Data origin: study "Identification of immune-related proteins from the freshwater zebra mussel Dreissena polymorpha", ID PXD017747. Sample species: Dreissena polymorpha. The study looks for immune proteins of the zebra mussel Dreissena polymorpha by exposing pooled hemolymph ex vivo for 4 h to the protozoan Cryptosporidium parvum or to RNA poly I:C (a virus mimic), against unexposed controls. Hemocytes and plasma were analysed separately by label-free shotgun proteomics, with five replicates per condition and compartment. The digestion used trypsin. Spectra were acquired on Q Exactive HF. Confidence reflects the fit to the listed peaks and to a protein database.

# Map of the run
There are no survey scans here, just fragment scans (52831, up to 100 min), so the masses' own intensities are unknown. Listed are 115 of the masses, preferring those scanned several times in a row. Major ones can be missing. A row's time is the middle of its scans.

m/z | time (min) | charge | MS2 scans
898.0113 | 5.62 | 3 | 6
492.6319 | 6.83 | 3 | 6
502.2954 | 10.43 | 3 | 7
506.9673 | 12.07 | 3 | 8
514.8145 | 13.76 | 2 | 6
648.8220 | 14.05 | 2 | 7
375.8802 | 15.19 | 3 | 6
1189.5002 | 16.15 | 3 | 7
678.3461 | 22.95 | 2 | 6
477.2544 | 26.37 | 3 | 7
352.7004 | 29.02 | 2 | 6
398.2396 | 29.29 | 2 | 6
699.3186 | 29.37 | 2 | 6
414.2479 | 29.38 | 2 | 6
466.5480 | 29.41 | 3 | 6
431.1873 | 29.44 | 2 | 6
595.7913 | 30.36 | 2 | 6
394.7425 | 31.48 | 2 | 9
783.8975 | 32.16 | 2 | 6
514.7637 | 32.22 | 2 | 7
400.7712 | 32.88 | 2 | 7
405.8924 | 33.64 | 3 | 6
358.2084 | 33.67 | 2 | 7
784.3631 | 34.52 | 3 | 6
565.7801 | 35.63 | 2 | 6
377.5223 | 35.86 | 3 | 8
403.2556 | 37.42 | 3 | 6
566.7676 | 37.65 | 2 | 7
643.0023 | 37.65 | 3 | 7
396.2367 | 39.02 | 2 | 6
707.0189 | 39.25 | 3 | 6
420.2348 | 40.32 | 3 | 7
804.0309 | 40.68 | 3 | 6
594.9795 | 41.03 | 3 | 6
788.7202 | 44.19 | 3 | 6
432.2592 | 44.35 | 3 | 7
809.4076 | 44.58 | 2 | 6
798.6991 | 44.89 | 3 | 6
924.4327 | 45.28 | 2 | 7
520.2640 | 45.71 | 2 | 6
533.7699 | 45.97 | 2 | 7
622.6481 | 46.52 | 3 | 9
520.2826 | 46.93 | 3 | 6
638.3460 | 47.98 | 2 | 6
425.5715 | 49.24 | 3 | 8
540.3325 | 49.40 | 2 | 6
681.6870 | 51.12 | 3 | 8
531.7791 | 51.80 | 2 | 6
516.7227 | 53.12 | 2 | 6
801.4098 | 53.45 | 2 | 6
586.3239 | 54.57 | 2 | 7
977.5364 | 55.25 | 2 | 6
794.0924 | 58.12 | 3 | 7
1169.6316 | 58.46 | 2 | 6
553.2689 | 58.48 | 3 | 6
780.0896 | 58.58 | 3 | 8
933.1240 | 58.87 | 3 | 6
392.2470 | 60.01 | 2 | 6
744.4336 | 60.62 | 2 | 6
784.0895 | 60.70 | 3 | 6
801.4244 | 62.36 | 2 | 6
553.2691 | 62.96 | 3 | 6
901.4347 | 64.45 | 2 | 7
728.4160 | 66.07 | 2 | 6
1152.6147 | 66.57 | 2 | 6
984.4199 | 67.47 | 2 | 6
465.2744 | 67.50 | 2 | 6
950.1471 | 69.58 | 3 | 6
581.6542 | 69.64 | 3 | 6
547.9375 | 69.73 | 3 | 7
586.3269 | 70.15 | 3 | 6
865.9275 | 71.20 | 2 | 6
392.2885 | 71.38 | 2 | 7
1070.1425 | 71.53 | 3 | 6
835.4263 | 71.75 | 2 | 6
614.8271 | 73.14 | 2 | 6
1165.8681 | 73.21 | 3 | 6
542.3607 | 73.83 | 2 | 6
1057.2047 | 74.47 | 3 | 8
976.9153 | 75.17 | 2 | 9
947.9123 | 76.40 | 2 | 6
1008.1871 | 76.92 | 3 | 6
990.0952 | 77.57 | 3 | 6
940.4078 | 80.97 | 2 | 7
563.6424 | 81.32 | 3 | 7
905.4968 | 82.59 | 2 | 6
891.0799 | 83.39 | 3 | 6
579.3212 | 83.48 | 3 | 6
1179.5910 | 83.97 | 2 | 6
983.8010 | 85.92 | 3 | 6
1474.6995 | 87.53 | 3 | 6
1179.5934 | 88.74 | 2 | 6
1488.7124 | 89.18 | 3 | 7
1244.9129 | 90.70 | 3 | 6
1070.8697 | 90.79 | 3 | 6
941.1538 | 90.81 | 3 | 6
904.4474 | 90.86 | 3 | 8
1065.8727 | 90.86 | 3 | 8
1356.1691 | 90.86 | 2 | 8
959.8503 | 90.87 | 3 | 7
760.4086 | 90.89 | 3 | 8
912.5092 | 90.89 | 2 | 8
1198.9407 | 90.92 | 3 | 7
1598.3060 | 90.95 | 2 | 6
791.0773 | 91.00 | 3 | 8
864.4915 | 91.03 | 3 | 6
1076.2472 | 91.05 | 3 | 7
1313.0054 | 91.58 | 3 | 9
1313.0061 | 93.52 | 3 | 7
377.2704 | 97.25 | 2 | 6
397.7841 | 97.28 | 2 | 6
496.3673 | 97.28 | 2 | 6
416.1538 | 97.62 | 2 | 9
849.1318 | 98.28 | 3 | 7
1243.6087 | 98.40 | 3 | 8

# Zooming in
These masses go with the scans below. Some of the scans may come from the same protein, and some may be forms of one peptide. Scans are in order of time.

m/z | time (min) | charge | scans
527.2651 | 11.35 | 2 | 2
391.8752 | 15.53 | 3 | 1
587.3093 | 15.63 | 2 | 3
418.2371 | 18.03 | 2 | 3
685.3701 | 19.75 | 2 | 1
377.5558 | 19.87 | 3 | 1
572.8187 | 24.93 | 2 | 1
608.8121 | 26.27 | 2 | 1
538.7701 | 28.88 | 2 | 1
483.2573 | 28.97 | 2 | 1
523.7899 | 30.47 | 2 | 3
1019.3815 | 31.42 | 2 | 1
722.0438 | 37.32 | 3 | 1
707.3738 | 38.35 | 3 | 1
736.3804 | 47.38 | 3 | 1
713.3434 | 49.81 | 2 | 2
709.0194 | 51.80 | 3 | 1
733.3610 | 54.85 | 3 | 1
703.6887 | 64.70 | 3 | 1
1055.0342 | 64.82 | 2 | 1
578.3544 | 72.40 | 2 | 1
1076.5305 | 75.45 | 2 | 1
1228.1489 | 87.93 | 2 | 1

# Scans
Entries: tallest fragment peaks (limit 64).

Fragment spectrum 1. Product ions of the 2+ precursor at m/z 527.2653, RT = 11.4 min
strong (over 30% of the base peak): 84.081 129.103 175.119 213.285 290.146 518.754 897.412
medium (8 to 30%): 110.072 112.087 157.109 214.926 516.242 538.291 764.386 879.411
Ion assignments: 175.119 y1 | 290.146 y2 | 516.242 y4 | 538.291 b4 | 764.386 b6 | 879.411 b7 | 157.109 y1-18 | 518.754 p-17^2 | 110.072 imm(H) | 112.087 imm(R-17)
Top hit: RPFHPEDR, 99%
From: Uncharacterized protein (DPMN_012858, A0A9D4N7S5)

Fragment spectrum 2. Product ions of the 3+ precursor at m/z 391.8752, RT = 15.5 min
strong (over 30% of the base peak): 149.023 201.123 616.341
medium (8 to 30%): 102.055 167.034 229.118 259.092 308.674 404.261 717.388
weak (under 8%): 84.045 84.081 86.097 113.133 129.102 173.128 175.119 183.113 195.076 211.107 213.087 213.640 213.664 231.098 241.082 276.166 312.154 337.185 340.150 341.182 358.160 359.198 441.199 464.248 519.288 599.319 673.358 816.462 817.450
Ion assignments: 175.119 y1 | 276.166 y2 | 404.261 y3 | 519.288 y4 | 616.341 y5 | 308.674 y5^2 | 717.388 y6 | 359.198 y6^2 | 816.462 y7 | 229.118 b2 | 358.160 b3 | 599.319 y5-17 | 464.248 y8-18^2 | 211.107 b2-18 | 340.150 b3-18 | 201.123 a2 | 213.087 internal PD | 231.098 internal EE-28 | 241.082 internal EE-18 | 259.092 internal EE | 341.182 internal PDK | 84.045 imm(E-18) | 84.081 imm(K-17) | 102.055 imm(E)
Top hit: VEEVTPDKTR, 99%
From: 60S ribosomal protein L18a (DPMN_117837, A0A9D4GGG1)

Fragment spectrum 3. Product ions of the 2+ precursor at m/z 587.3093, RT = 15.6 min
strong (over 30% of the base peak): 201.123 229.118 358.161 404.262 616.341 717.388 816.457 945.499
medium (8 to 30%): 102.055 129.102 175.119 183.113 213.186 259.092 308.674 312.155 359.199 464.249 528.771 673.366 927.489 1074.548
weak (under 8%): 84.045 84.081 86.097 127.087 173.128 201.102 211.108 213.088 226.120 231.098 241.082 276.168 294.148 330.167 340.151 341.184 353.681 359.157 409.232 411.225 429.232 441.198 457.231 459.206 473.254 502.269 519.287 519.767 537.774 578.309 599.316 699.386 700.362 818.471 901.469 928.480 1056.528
Same neutral mass as scan 2, in a different charge state and at about the same time. The peaks in common include that scan's y2, y3, y4, y5, y5^2, y6, y6^2 and y7.
Ion assignments: 175.119 y1 | 276.168 y2 | 404.262 y3 | 519.287 y4 | 616.341 y5 | 308.674 y5^2 | 717.388 y6 | 359.199 y6^2 | 816.457 y7 | 945.499 y8 | 473.254 y8^2 | 1074.548 y9 | 537.774 y9^2 | 229.118 b2 | 358.161 b3 | 457.231 b4 | 599.316 y5-17 | 700.362 y6-17 | 927.489 y8-18 | 928.480 y8-17 | 464.249 y8-18^2 | 1056.528 y9-18 | 528.771 y9-18^2 | 211.108 b2-18 | 340.151 b3-18 | 201.123 a2 | 330.167 a3 | 429.232 a4 | 578.309 p-18^2 | 213.088 internal PD | 231.098 internal EE-28 | 241.082 internal EE-18 | 259.092 internal EE | 341.184 internal PDK | 459.206 internal EEVT | 84.045 imm(E-18) | 84.081 imm(K-17) | 102.055 imm(E)
Top hit: VEEVTPDKTR, 99%
From: 60S ribosomal protein L18a (DPMN_117837, A0A9D4GGG1)

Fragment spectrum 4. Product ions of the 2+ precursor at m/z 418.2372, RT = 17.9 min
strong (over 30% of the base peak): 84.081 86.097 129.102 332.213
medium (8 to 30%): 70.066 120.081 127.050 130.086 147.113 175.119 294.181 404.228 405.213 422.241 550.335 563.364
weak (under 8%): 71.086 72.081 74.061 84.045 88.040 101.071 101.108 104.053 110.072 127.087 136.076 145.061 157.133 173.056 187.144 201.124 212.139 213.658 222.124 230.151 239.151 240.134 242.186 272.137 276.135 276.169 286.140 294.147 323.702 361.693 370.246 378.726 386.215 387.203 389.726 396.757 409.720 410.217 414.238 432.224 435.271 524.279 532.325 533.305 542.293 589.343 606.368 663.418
Ion assignments: 147.113 y1 | 294.181 y2 | 422.241 y3 | 550.335 y4 | 663.418 y5 | 332.213 y5^2 | 389.726 y6^2 | 173.056 b2 | 286.140 b3 | 414.238 b4 | 542.293 b5 | 129.102 y1-18 | 130.086 y1-17 | 276.169 y2-18 | 404.228 y3-18 | 405.213 y3-17 | 532.325 y4-18 | 533.305 y4-17 | 323.702 y5-17^2 | 524.279 b5-18 | 145.061 a2 | 409.720 p-17^2 | 242.186 internal LK | 276.135 internal QF | 370.246 internal LKQ | 84.045 imm(Q-17) | 84.081 imm(K-17) | 86.097 imm(L/I) | 88.040 imm(D) | 101.071 imm(Q) | 101.108 imm(K) | 120.081 imm(F)
Top hit: GDLKQFK, 99%
From: 60S ribosomal protein L18a (DPMN_117837, A0A9D4GGG1)

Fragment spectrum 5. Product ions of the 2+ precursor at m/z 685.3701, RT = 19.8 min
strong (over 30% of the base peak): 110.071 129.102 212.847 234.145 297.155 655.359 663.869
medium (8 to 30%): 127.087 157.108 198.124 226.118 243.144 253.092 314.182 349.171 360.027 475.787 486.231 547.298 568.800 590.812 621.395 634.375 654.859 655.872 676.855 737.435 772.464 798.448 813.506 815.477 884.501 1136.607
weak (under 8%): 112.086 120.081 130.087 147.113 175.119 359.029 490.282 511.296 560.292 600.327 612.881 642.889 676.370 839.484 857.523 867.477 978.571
Ion assignments: 147.113 y1 | 234.145 y2 | 349.171 y3 | 486.231 y4 | 737.435 b6 | 884.501 b7 | 1136.607 b9 | 568.800 b9^2 | 129.102 y1-18 | 130.087 y1-17 | 867.477 b7-17 | 560.292 b9-17^2 | 676.370 p-18^2 | 676.855 p-17^2 | 110.071 imm(H) | 112.086 imm(R-17) | 120.081 imm(F)
Top hit: RPAIK[+43.0058]QFHDSK, 80%
From: 60S ribosomal protein L18a (DPMN_117837, A0A9D4GGG1), if the peptide is right

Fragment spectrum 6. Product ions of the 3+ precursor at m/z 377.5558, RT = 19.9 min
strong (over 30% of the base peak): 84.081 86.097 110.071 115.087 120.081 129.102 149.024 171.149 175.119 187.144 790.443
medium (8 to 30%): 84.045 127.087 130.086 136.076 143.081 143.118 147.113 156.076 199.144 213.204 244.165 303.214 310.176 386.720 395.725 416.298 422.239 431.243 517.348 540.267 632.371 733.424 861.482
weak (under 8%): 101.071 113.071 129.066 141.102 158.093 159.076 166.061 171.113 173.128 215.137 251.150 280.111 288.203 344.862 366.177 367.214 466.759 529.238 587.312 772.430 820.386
Ion assignments: 175.119 y1 | 303.214 y2 | 416.298 y3 | 517.348 y4 | 632.371 y5 | 733.424 y6 | 367.214 y6^2 | 790.443 y7 | 395.725 y7^2 | 861.482 y8 | 431.243 y8^2 | 466.759 y9^2 | 199.144 b2 | 158.093 y1-17 | 772.430 y7-18 | 386.720 y7-18^2 | 422.239 y8-18^2 | 171.149 a2 | 101.071 internal AG-28 | 115.087 internal AA-28 | 129.066 internal AG | 143.081 internal AA | 143.118 internal VA-28 | 159.076 internal GT | 171.113 internal VA | 187.144 internal TI-28 | 215.137 internal TI | 84.081 imm(K-17) | 86.097 imm(L/I)
Top hit: VVAAGTDTIKR, 99%
From: Uncharacterized protein (DPMN_163002, A0A9D4EQE3)

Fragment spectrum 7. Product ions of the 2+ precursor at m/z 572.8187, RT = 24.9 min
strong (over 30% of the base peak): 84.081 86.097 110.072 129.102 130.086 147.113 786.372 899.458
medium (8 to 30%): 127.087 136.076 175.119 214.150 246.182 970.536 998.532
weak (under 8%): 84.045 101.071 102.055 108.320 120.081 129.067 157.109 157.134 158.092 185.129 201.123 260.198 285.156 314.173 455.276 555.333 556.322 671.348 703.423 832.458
Ion assignments: 147.113 y1 | 246.182 y2 | 455.276 b4 | 556.322 b5 | 671.348 b6 | 786.372 b7 | 899.458 b8 | 998.532 b9 | 129.102 y1-18 | 130.086 y1-17 | 970.536 a9 | 201.123 internal VT | 84.045 imm(Q-17) | 84.081 imm(K-17) | 86.097 imm(L/I) | 101.071 imm(Q)
Top hit: RAQVTDDIVK, 95%
From: Tryptophan--tRNA ligase, cytoplasmic (DPMN_097311, A0A9D4R5M3)

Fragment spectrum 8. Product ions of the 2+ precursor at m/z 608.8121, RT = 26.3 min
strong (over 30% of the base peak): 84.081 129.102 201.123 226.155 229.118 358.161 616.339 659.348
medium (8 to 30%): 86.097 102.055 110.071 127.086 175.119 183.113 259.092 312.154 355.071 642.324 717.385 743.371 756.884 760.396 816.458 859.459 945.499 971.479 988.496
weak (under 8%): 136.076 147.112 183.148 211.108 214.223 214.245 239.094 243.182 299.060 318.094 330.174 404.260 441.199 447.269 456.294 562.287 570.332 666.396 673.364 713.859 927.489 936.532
Against scan 3, this peptide measures about 43.01 Da heavier. The peaks in common include that scan's b2, b3 and y1. Shifted by that mass, divided by the ion's charge: that scan's y3 to 447.269, y4 to 562.287, y5 to 659.348, y5^2 to 330.174, y6 to 760.396.
Ion assignments: 175.119 y1 | 447.269 y3 | 562.287 y4 | 659.348 y5 | 330.174 y5^2 | 760.396 y6 | 859.459 y7 | 988.496 y8 | 229.118 b2 | 358.161 b3 | 642.324 y5-17 | 743.371 y6-17 | 971.479 y8-17 | 211.108 b2-18 | 201.123 a2 | 259.092 internal EE | 102.055 imm(E)
Top hit: VEEVTPDK[+43.0058]TR, 85%
From: 60S ribosomal protein L18a (DPMN_117837, A0A9D4GGG1)

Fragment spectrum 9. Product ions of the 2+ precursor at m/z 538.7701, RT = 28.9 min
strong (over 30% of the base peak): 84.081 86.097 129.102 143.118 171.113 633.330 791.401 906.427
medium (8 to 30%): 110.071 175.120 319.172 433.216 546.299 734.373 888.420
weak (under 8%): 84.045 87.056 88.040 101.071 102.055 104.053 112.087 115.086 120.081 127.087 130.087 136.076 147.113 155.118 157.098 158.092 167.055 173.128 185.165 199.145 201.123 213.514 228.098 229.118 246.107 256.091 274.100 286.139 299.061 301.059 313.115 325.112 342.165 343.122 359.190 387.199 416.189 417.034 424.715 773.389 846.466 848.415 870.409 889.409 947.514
Ion assignments: 175.120 y1 | 319.172 y3 | 433.216 y4 | 546.299 y5 | 633.330 y6 | 734.373 y7 | 791.401 y8 | 906.427 y9 | 171.113 b2 | 286.139 b3 | 158.092 y1-17 | 416.189 y4-17 | 773.389 y8-18 | 387.199 y8-18^2 | 888.420 y9-18 | 889.409 y9-17 | 143.118 a2 | 173.128 internal SI-28 | 201.123 internal SI | 228.098 internal GTS-18 | 229.118 internal LD | 246.107 internal GTS | 359.190 internal GTSI | 86.097 imm(L/I) | 87.056 imm(N) | 88.040 imm(D) | 112.087 imm(R-17)
Top hit: GLDGTSINGSR, 99%
From: Uncharacterized protein (DPMN_012858, A0A9D4N7S5)

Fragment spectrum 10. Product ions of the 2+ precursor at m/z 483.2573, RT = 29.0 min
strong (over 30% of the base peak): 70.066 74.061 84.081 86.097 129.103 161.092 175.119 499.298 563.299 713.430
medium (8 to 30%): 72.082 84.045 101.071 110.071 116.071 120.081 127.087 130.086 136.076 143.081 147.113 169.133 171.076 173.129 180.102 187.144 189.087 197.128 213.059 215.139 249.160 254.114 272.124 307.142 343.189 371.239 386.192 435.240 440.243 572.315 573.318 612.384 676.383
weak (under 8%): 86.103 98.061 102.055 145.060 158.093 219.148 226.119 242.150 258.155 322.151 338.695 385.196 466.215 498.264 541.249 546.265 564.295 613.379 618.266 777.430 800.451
Ion assignments: 175.119 y1 | 322.151 y2 | 435.240 y3 | 563.299 y4 | 676.383 y5 | 338.695 y5^2 | 777.430 y6 | 189.087 b2 | 158.093 y1-17 | 258.155 y2-64 | 371.239 y3-64 | 499.298 y4-64 | 612.384 y5-64 | 713.430 y6-64 | 171.076 b2-18 | 272.124 b3-18 | 74.061 a1 | 161.092 a2 | 84.045 imm(Q-17) | 86.097 imm(L/I) | 101.071 imm(Q)
Top hit: TSTIQIM[+15.9949]R, 99%
From: 60S ribosomal protein L18a (DPMN_117837, A0A9D4GGG1)

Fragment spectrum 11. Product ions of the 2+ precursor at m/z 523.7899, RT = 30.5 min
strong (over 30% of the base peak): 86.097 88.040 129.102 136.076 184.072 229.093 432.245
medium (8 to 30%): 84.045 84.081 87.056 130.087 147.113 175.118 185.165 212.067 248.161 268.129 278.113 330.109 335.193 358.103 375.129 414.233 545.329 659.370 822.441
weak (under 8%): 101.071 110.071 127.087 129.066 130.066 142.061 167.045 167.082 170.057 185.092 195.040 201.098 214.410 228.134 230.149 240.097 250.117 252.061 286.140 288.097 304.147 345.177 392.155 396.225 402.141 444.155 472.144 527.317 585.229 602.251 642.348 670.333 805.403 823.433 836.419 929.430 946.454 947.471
Ion assignments: 147.113 y1 | 248.161 y2 | 335.193 y3 | 432.245 y4 | 129.102 y1-18 | 130.087 y1-17 | 230.149 y2-18 | 414.233 y4-18 | 268.129 internal PST-18 | 286.140 internal PST | 84.081 imm(K-17)
Top hit: SSAGRRPSTK, 60%
From: Chondroitin proteoglycan 4 domain-containing protein (DPMN_044548, A0A9D4HWK2), if the peptide is right

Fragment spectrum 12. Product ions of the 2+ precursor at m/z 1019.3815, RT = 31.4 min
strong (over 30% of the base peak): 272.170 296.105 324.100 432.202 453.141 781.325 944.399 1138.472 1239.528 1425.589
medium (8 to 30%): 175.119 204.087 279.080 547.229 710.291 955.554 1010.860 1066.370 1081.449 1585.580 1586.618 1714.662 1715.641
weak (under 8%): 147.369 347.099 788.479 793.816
Ion assignments: 175.119 y1 | 272.170 y2 | 432.202 y3 | 547.229 y4 | 710.291 y5 | 781.325 y6 | 944.399 y7 | 1081.449 y8 | 1138.472 y9 | 1239.528 y10 | 1425.589 y12 | 1714.662 y14 | 324.100 b2 | 453.141 b3 | 296.105 a2 | 1010.860 p-17^2 | 347.099 internal EC[+57.0215]G
Top hit: C[+57.0215]YEC[+57.0215]GETGHYAYDC[+57.0215]PR, 99%
From: Uncharacterized protein (DPMN_012858, A0A9D4N7S5)

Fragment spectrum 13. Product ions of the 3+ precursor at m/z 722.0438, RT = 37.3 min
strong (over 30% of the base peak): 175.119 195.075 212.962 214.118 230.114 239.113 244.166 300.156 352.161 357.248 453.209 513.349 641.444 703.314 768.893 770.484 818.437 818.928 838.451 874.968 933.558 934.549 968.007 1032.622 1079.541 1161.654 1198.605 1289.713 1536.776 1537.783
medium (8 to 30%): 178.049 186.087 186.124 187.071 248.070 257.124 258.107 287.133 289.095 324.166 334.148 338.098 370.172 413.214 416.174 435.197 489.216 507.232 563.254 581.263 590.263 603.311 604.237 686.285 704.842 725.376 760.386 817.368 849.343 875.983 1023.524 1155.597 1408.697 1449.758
Ion assignments: 357.248 y3 | 513.349 y4 | 641.444 y5 | 770.484 y6 | 933.558 y7 | 1032.622 y8 | 1161.654 y9 | 1289.713 y10 | 1449.758 y11 | 725.376 y11^2 | 1536.776 y12 | 768.893 y12^2 | 818.437 y13^2 | 874.968 y14^2 | 968.007 y16^2 | 230.114 b2 | 287.133 b3 | 416.174 b4 | 760.386 y12-17^2 | 1023.524 y17-17^2 | 817.368 b14-18^2 | 186.087 internal QG | 187.071 internal GE | 248.070 internal SC[+57.0215] | 258.107 internal QE | 289.095 internal C[+57.0215]Q | 300.156 internal GEI | 1537.783 y12+i
Top hit: TQGEIVSC[+57.0215]QEVYEKRPLK, 99%
From: 60S ribosomal protein L18a (DPMN_117837, A0A9D4GGG1)

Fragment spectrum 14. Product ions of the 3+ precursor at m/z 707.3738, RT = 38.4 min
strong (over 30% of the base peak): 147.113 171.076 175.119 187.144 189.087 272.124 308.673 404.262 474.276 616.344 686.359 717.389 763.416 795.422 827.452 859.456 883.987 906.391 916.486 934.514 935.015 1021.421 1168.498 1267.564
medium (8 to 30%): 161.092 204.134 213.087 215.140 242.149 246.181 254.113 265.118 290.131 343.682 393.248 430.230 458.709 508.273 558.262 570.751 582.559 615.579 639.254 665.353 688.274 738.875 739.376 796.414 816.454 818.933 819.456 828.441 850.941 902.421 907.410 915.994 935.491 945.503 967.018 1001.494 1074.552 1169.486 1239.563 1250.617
Compared with scan 10, this peptide measures about 1154.60 Da heavier. Shared peaks include that scan's b2 and y1. Moved by the same mass, divided by the ion's charge: that scan's y5^2 to 915.994 (y15^2 here).
Ion assignments: 175.119 y1 | 404.262 y3 | 616.344 y5 | 308.673 y5^2 | 717.389 y6 | 816.454 y7 | 945.503 y8 | 1074.552 y9 | 665.353 y11^2 | 738.875 y12^2 | 795.422 y13^2 | 859.456 y14^2 | 915.994 y15^2 | 189.087 b2 | 290.131 b3 | 763.416 y13-64^2 | 827.452 y14-64^2 | 850.941 y14-17^2 | 883.987 y15-64^2 | 171.076 b2-18 | 272.124 b3-18 | 161.092 a2 | 430.230 internal STIQ | 739.376 y12^2+i
Top hit: TSTIQIM[+15.9949]RVEEVTPDKTR, 99%
From: 60S ribosomal protein L18a (DPMN_117837, A0A9D4GGG1)

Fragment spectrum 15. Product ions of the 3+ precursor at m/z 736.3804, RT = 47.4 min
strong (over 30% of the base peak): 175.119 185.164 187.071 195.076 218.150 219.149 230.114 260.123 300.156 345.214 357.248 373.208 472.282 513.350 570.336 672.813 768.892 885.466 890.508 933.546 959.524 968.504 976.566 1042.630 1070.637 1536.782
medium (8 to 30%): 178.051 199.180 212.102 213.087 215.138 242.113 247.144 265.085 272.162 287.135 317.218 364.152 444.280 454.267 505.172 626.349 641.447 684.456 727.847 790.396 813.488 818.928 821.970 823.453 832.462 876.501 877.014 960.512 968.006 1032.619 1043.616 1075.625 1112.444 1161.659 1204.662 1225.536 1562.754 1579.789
Compared with scan 13, this peptide measures about 43.01 Da heavier. Recurring here: that scan's b2, b3, y3 and y4. Shifted by that mass: that scan's y5 to 684.456, y6 to 813.488, y7 to 976.566, y8 to 1075.625, y9 to 1204.662.
Ion assignments: 357.248 y3 | 513.350 y4 | 684.456 y5 | 813.488 y6 | 976.566 y7 | 1075.625 y8 | 1204.662 y9 | 1579.789 y12 | 790.396 y12^2 | 230.114 b2 | 287.135 b3 | 959.524 y7-17 | 1562.754 y12-17 | 212.102 b2-18 | 213.087 b2-17 | 300.156 internal GEI | 505.172 internal SC[+57.0215]QE
Top hit: TQGEIVSC[+57.0215]QEVYEK[+43.0058]RPLK, 90%
From: 60S ribosomal protein L18a (DPMN_117837, A0A9D4GGG1)

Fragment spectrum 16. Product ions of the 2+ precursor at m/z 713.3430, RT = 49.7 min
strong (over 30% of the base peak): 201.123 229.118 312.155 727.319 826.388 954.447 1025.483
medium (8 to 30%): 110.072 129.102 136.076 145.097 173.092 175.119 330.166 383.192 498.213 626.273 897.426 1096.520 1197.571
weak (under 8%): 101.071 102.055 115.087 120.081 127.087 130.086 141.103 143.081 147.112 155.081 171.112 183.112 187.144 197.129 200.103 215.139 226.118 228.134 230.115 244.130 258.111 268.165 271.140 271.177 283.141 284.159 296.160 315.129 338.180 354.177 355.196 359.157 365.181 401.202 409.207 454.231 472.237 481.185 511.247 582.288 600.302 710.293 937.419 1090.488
Ion assignments: 175.119 y1 | 338.180 y2 | 498.213 y3 | 626.273 y4 | 727.319 y5 | 826.388 y6 | 897.426 y7 | 954.447 y8 | 1025.483 y9 | 1096.520 y10 | 1197.571 y11 | 229.118 b2 | 330.166 b3 | 401.202 b4 | 472.237 b5 | 600.302 b7 | 481.185 y3-17 | 710.293 y5-17 | 937.419 y8-17 | 312.155 b3-18 | 383.192 b4-18 | 454.231 b5-18 | 511.247 b6-18 | 582.288 b7-18 | 201.123 a2 | 115.087 internal AA-28 | 143.081 internal AA | 145.097 internal TA-28 | 155.081 internal TA-18 | 171.112 internal AV | 173.092 internal TA | 187.144 internal LT-28 | 197.129 internal LT-18 | 200.103 internal AAG | 215.139 internal LT | 226.118 internal TAA-18 | 228.134 internal GAV | 230.115 internal TQ | 244.130 internal TAA | 271.140 internal AAGA | 101.071 imm(Q) | 136.076 imm(Y)
Top hit: DLTAAGAVTQC[+57.0215]YR, 99%
From: 60S ribosomal protein L18a (DPMN_117837, A0A9D4GGG1)

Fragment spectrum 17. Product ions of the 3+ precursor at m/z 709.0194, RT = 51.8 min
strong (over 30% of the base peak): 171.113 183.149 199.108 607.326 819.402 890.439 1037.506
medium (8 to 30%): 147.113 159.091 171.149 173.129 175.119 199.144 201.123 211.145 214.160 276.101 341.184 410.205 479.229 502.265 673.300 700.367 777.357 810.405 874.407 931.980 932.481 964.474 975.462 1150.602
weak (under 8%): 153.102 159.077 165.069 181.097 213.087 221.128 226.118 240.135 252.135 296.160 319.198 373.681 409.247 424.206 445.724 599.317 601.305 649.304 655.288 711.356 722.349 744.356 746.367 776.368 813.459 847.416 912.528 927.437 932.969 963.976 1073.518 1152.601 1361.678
Ion assignments: 147.113 y1 | 319.198 y3 | 479.229 y4 | 607.326 y5 | 722.349 y6 | 819.402 y7 | 410.205 y7^2 | 890.439 y8 | 445.724 y8^2 | 1037.506 y9 | 1150.602 y10 | 963.976 y16^2 | 199.108 b2 | 296.160 b3 | 409.247 b4 | 700.367 b6 | 975.462 b8 | 201.123 y2-17 | 931.980 y16-64^2 | 181.097 b2-18 | 171.113 a2 | 183.149 internal PL-28 | 211.145 internal PL | 213.087 internal PD | 276.101 internal QM[+15.9949] | 341.184 internal PDK | 502.265 internal PLYQ | 599.317 internal PPLYQ | 649.304 internal PLYQM[+15.9949] | 673.300 internal PDKC[+57.0215]TA | 777.357 internal PLYQM[+15.9949]Q | 932.481 y16-64^2+i | 964.474 y16^2+i
Top hit: TPPLYQM[+15.9949]QIFAPDKC[+57.0215]TAK, 99%
From: 60S ribosomal protein L18a (DPMN_117837, A0A9D4GGG1)

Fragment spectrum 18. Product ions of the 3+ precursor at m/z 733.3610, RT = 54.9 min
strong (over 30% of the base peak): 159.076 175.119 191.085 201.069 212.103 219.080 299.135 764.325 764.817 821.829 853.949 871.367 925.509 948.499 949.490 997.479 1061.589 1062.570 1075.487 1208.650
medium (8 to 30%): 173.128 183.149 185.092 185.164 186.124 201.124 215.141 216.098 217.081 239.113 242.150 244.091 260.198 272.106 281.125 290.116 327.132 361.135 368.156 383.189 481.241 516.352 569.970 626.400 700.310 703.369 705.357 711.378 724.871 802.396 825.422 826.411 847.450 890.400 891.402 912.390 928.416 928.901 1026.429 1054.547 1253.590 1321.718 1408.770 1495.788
Ion assignments: 260.198 y2 | 516.352 y4 | 847.450 y7 | 948.499 y8 | 1061.589 y9 | 1208.650 y10 | 1321.718 y11 | 1408.770 y12 | 1495.788 y13 | 853.949 y15^2 | 219.080 b2 | 290.116 b3 | 201.069 b2-18 | 272.106 b3-18 | 191.085 a2 | 281.125 internal PNS-18 | 299.135 internal PNS | 327.132 internal DPN | 361.135 internal SASD
Top hit: MSASDPNSSIFLTDTDKQIK, 99%
From: Tryptophan--tRNA ligase, cytoplasmic (DPMN_097311, A0A9D4R5M3)

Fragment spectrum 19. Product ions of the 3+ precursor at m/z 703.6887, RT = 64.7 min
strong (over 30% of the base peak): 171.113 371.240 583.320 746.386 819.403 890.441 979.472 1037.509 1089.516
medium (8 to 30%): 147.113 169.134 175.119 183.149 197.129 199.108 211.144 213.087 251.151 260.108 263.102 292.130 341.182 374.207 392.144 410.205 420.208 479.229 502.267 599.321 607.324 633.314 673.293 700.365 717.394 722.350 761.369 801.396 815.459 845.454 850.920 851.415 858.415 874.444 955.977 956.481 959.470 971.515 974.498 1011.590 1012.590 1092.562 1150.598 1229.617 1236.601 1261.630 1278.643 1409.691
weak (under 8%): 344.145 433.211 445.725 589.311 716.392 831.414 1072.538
Relative to scan 17, the neutral mass is about 15.99 Da lighter. Shared peaks include scan 17's y5, y6, y7, y7^2, y8, y8^2, y9 and y10. Shifted by that mass, divided by the ion's charge: that scan's b8 to 959.470, y16^2 to 955.977.
Ion assignments: 147.113 y1 | 479.229 y4 | 607.324 y5 | 722.350 y6 | 819.403 y7 | 410.205 y7^2 | 890.441 y8 | 445.725 y8^2 | 1037.509 y9 | 1150.598 y10 | 1278.643 y11 | 1409.691 y12 | 850.920 y14^2 | 955.977 y16^2 | 199.108 b2 | 700.365 b6 | 831.414 b7 | 959.470 b8 | 1072.538 b9 | 589.311 y5-18 | 801.396 y7-18 | 1261.630 y11-17 | 171.113 a2 | 183.149 internal PL-28 | 211.144 internal PL | 213.087 internal PD | 260.108 internal QM | 292.130 internal YQ | 341.182 internal PDK | 374.207 internal PLY | 502.267 internal PLYQ | 599.321 internal PPLYQ | 673.293 internal PDKC[+57.0215]TA | 761.369 internal PLYQMQ | 851.415 y14^2+i | 956.481 y16^2+i
Top hit: TPPLYQMQIFAPDKC[+57.0215]TAK, 99%
From: 60S ribosomal protein L18a (DPMN_117837, A0A9D4GGG1)
Apparently also in the isolation window: AVFDEVYPDPVR (2+, m/z 703.85): 175.119 y1 | 371.240 y3 | 433.211 b4 | 583.320 y5 | 746.386 y6 | 845.454 y7 | 974.498 y8 | 1089.516 y9

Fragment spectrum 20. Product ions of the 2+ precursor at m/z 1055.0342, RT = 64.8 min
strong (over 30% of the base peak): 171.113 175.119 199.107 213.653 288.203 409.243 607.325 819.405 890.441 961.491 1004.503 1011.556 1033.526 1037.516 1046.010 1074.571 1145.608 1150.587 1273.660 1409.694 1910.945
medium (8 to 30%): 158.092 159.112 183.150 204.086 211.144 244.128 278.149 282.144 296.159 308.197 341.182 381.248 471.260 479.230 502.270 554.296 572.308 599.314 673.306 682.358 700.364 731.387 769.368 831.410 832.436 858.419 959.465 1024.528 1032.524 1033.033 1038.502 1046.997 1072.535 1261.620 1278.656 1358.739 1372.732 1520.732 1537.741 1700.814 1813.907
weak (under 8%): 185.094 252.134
The same neutral mass as scan 19, in a different charge state and at about the same time. Recurring here: that scan's y4, y5, y7, y8, y9, y10, y11 and y12.
Ion assignments: 479.230 y4 | 607.325 y5 | 819.405 y7 | 890.441 y8 | 1037.516 y9 | 1150.587 y10 | 1278.656 y11 | 1409.694 y12 | 1537.741 y13 | 769.368 y13^2 | 1700.814 y14 | 1813.907 y15 | 1910.945 y16 | 1004.503 y17^2 | 199.107 b2 | 296.159 b3 | 409.243 b4 | 572.308 b5 | 700.364 b6 | 831.410 b7 | 959.465 b8 | 1072.535 b9 | 1261.620 y11-17 | 1520.732 y13-17 | 278.149 b3-18 | 554.296 b5-18 | 682.358 b6-18 | 171.113 a2 | 381.248 a4 | 1046.010 p-18^2 | 183.150 internal PL-28 | 211.144 internal PL | 244.128 internal DK | 308.197 internal PPL | 341.182 internal PDK | 471.260 internal PPLY | 599.314 internal PPLYQ
Top hit: TPPLYQMQIFAPDKC[+57.0215]TAK, 99%
From: 60S ribosomal protein L18a (DPMN_117837, A0A9D4GGG1)

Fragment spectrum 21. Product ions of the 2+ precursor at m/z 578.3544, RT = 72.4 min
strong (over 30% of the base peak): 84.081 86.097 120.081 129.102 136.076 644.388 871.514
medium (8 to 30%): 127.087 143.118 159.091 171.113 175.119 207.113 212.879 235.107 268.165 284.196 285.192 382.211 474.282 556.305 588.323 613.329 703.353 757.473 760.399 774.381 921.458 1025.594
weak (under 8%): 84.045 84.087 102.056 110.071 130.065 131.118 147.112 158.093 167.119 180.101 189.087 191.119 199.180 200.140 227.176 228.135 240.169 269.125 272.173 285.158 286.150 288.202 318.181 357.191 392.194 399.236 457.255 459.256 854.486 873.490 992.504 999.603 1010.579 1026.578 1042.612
Ion assignments: 175.119 y1 | 288.202 y2 | 474.282 y3 | 644.388 y5 | 757.473 y6 | 871.514 y7 | 1042.612 y8 | 285.192 b2 | 399.236 b3 | 158.093 y1-17 | 457.255 y3-17 | 854.486 y7-17 | 1025.594 y8-17 | 268.165 b2-17 | 382.211 b3-17 | 143.118 internal IG-28 | 171.113 internal IG | 200.140 internal NI-28 | 228.135 internal NI | 284.196 internal IGI | 285.158 internal NIG | 286.150 internal K[+43.0058]N | 357.191 internal GIW | 86.097 imm(L/I) | 159.091 imm(W)
Top hit: IK[+43.0058]NIGIWLR, 90%
From: 60S ribosomal protein L18a (DPMN_117837, A0A9D4GGG1)

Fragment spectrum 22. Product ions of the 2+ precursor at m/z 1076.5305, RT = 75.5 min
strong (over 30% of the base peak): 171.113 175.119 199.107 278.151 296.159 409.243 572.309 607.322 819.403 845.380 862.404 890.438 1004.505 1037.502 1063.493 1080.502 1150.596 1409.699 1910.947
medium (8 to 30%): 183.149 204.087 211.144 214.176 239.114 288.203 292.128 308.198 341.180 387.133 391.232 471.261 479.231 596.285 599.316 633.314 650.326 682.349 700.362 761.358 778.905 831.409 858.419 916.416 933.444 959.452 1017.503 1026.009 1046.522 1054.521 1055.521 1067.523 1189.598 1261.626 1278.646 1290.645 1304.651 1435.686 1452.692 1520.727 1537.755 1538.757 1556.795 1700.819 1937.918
Relative to scan 20, the neutral mass is about 42.99 Da heavier. Recurring here: that scan's b2, b3, b4, b5, b6, b7, b8 and y4. Shifted by that mass: scan 20's y5 to 650.326, y7 to 862.404, y8 to 933.444, y9 to 1080.502, y12 to 1452.692.
Ion assignments: 479.231 y4 | 650.326 y5 | 862.404 y7 | 933.444 y8 | 1080.502 y9 | 1452.692 y12 | 1026.009 y17^2 | 199.107 b2 | 296.159 b3 | 409.243 b4 | 572.309 b5 | 700.362 b6 | 831.409 b7 | 959.452 b8 | 1290.645 b11 | 845.380 y7-17 | 916.416 y8-17 | 1063.493 y9-17 | 1435.686 y12-17 | 1017.503 y17-17^2 | 278.151 b3-18 | 391.232 b4-18 | 682.349 b6-18 | 1054.521 b9-18 | 1055.521 b9-17 | 171.113 a2 | 1067.523 p-18^2 | 183.149 internal PL-28 | 211.144 internal PL | 292.128 internal YQ | 308.198 internal PPL | 471.261 internal PPLY | 599.316 internal PPLYQ | 761.358 internal PLYQMQ
Top hit: TPPLYQMQIFAPDK[+43.0058]C[+57.0215]TAK, 85%
From: 60S ribosomal protein L18a (DPMN_117837, A0A9D4GGG1)

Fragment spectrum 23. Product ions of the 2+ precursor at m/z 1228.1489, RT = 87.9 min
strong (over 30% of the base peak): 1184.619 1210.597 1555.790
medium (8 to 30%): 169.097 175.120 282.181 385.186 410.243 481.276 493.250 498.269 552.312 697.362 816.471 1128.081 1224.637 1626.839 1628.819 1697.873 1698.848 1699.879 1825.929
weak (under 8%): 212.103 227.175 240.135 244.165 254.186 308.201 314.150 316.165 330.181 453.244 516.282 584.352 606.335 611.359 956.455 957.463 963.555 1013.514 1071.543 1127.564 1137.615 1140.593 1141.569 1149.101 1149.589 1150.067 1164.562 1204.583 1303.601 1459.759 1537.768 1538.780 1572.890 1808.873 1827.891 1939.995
Ion assignments: 175.120 y1 | 493.250 y4 | 606.335 y5 | 816.471 y7 | 963.555 y8 | 1137.615 y10 | 1224.637 y11 | 1555.790 y14 | 1626.839 y15 | 1697.873 y16 | 1825.929 y17 | 516.282 b5 | 1537.768 y14-18 | 1538.780 y14-17 | 1808.873 y17-17 | 330.181 b3-18 | 498.269 b5-18 | 611.359 b6-18 | 169.097 internal PA | 227.175 internal LI | 240.135 internal AAP | 282.181 internal PAI | 316.165 internal FPA | 410.243 internal PAIQ | 481.276 internal PAIQA | 552.312 internal PAIQAA
Top hit: ISFPAIQAAPSFSSSFPLIFNGR via the M+1 peak, 98%
From: Tryptophan--tRNA ligase, cytoplasmic (DPMN_097311, A0A9D4R5M3)

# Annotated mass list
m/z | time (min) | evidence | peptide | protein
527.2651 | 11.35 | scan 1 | RPFHPEDR | Uncharacterized protein (A0A9D4N7S5)
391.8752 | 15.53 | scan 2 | VEEVTPDKTR | 60S ribosomal protein L18a (A0A9D4GGG1)
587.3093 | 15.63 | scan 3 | VEEVTPDKTR | 60S ribosomal protein L18a (A0A9D4GGG1)
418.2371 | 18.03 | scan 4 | GDLKQFK | 60S ribosomal protein L18a (A0A9D4GGG1)
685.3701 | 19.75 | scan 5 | RPAIK[+43.0058]QFHDSK (uncertain) | 60S ribosomal protein L18a (A0A9D4GGG1), if the peptide is right
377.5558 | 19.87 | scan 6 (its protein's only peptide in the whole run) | VVAAGTDTIKR | Uncharacterized protein (A0A9D4EQE3) (rests on one peptide)
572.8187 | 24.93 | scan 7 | RAQVTDDIVK | Tryptophan--tRNA ligase, cytoplasmic (A0A9D4R5M3)
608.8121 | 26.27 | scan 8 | VEEVTPDK[+43.0058]TR | 60S ribosomal protein L18a (A0A9D4GGG1)
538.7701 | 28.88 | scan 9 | GLDGTSINGSR | Uncharacterized protein (A0A9D4N7S5)
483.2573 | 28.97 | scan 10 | TSTIQIM[+15.9949]R | 60S ribosomal protein L18a (A0A9D4GGG1)
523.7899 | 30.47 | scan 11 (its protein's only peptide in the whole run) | SSAGRRPSTK (uncertain) | Chondroitin proteoglycan 4 domain-containing protein (A0A9D4HWK2), if the peptide is right (rests on one peptide)
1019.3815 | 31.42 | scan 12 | C[+57.0215]YEC[+57.0215]GETGHYAYDC[+57.0215]PR | Uncharacterized protein (A0A9D4N7S5)
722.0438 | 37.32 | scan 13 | TQGEIVSC[+57.0215]QEVYEKRPLK | 60S ribosomal protein L18a (A0A9D4GGG1)
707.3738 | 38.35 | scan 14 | TSTIQIM[+15.9949]RVEEVTPDKTR | 60S ribosomal protein L18a (A0A9D4GGG1)
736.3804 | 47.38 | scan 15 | TQGEIVSC[+57.0215]QEVYEK[+43.0058]RPLK | 60S ribosomal protein L18a (A0A9D4GGG1)
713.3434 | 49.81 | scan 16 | DLTAAGAVTQC[+57.0215]YR | 60S ribosomal protein L18a (A0A9D4GGG1)
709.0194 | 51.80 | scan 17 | TPPLYQM[+15.9949]QIFAPDKC[+57.0215]TAK | 60S ribosomal protein L18a (A0A9D4GGG1)
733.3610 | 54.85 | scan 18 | MSASDPNSSIFLTDTDKQIK | Tryptophan--tRNA ligase, cytoplasmic (A0A9D4R5M3)
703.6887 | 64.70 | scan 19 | TPPLYQMQIFAPDKC[+57.0215]TAK | 60S ribosomal protein L18a (A0A9D4GGG1)
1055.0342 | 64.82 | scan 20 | TPPLYQMQIFAPDKC[+57.0215]TAK | 60S ribosomal protein L18a (A0A9D4GGG1)
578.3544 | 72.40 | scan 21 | IK[+43.0058]NIGIWLR | 60S ribosomal protein L18a (A0A9D4GGG1)
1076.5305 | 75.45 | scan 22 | TPPLYQMQIFAPDK[+43.0058]C[+57.0215]TAK | 60S ribosomal protein L18a (A0A9D4GGG1)
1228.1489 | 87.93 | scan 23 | ISFPAIQAAPSFSSSFPLIFNGR via the M+1 peak | Tryptophan--tRNA ligase, cytoplasmic (A0A9D4R5M3)

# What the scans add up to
- Scans 1, 9 and 12: 3 peptides of Uncharacterized protein (DPMN_012858, A0A9D4N7S5). These scans cover residues 64-74 and 104-127 of its 199 residues.
- Scans 2, 3, 4, 8, 10, 13, 14, 15, 16, 17, 19, 20, 21 and 22: 8 peptides of 60S ribosomal protein L18a (DPMN_117837, A0A9D4GGG1). These scans cover residues 5-11, 24-41, 57-83, 99-111 and 121-138 of its 176 residues. Scan 5 may belong here too.
- Scans 7, 18 and 23: 3 peptides of Tryptophan--tRNA ligase, cytoplasmic (DPMN_097311, A0A9D4R5M3). These scans cover residues 217-239, 289-308 and 388-397 of its 409 residues.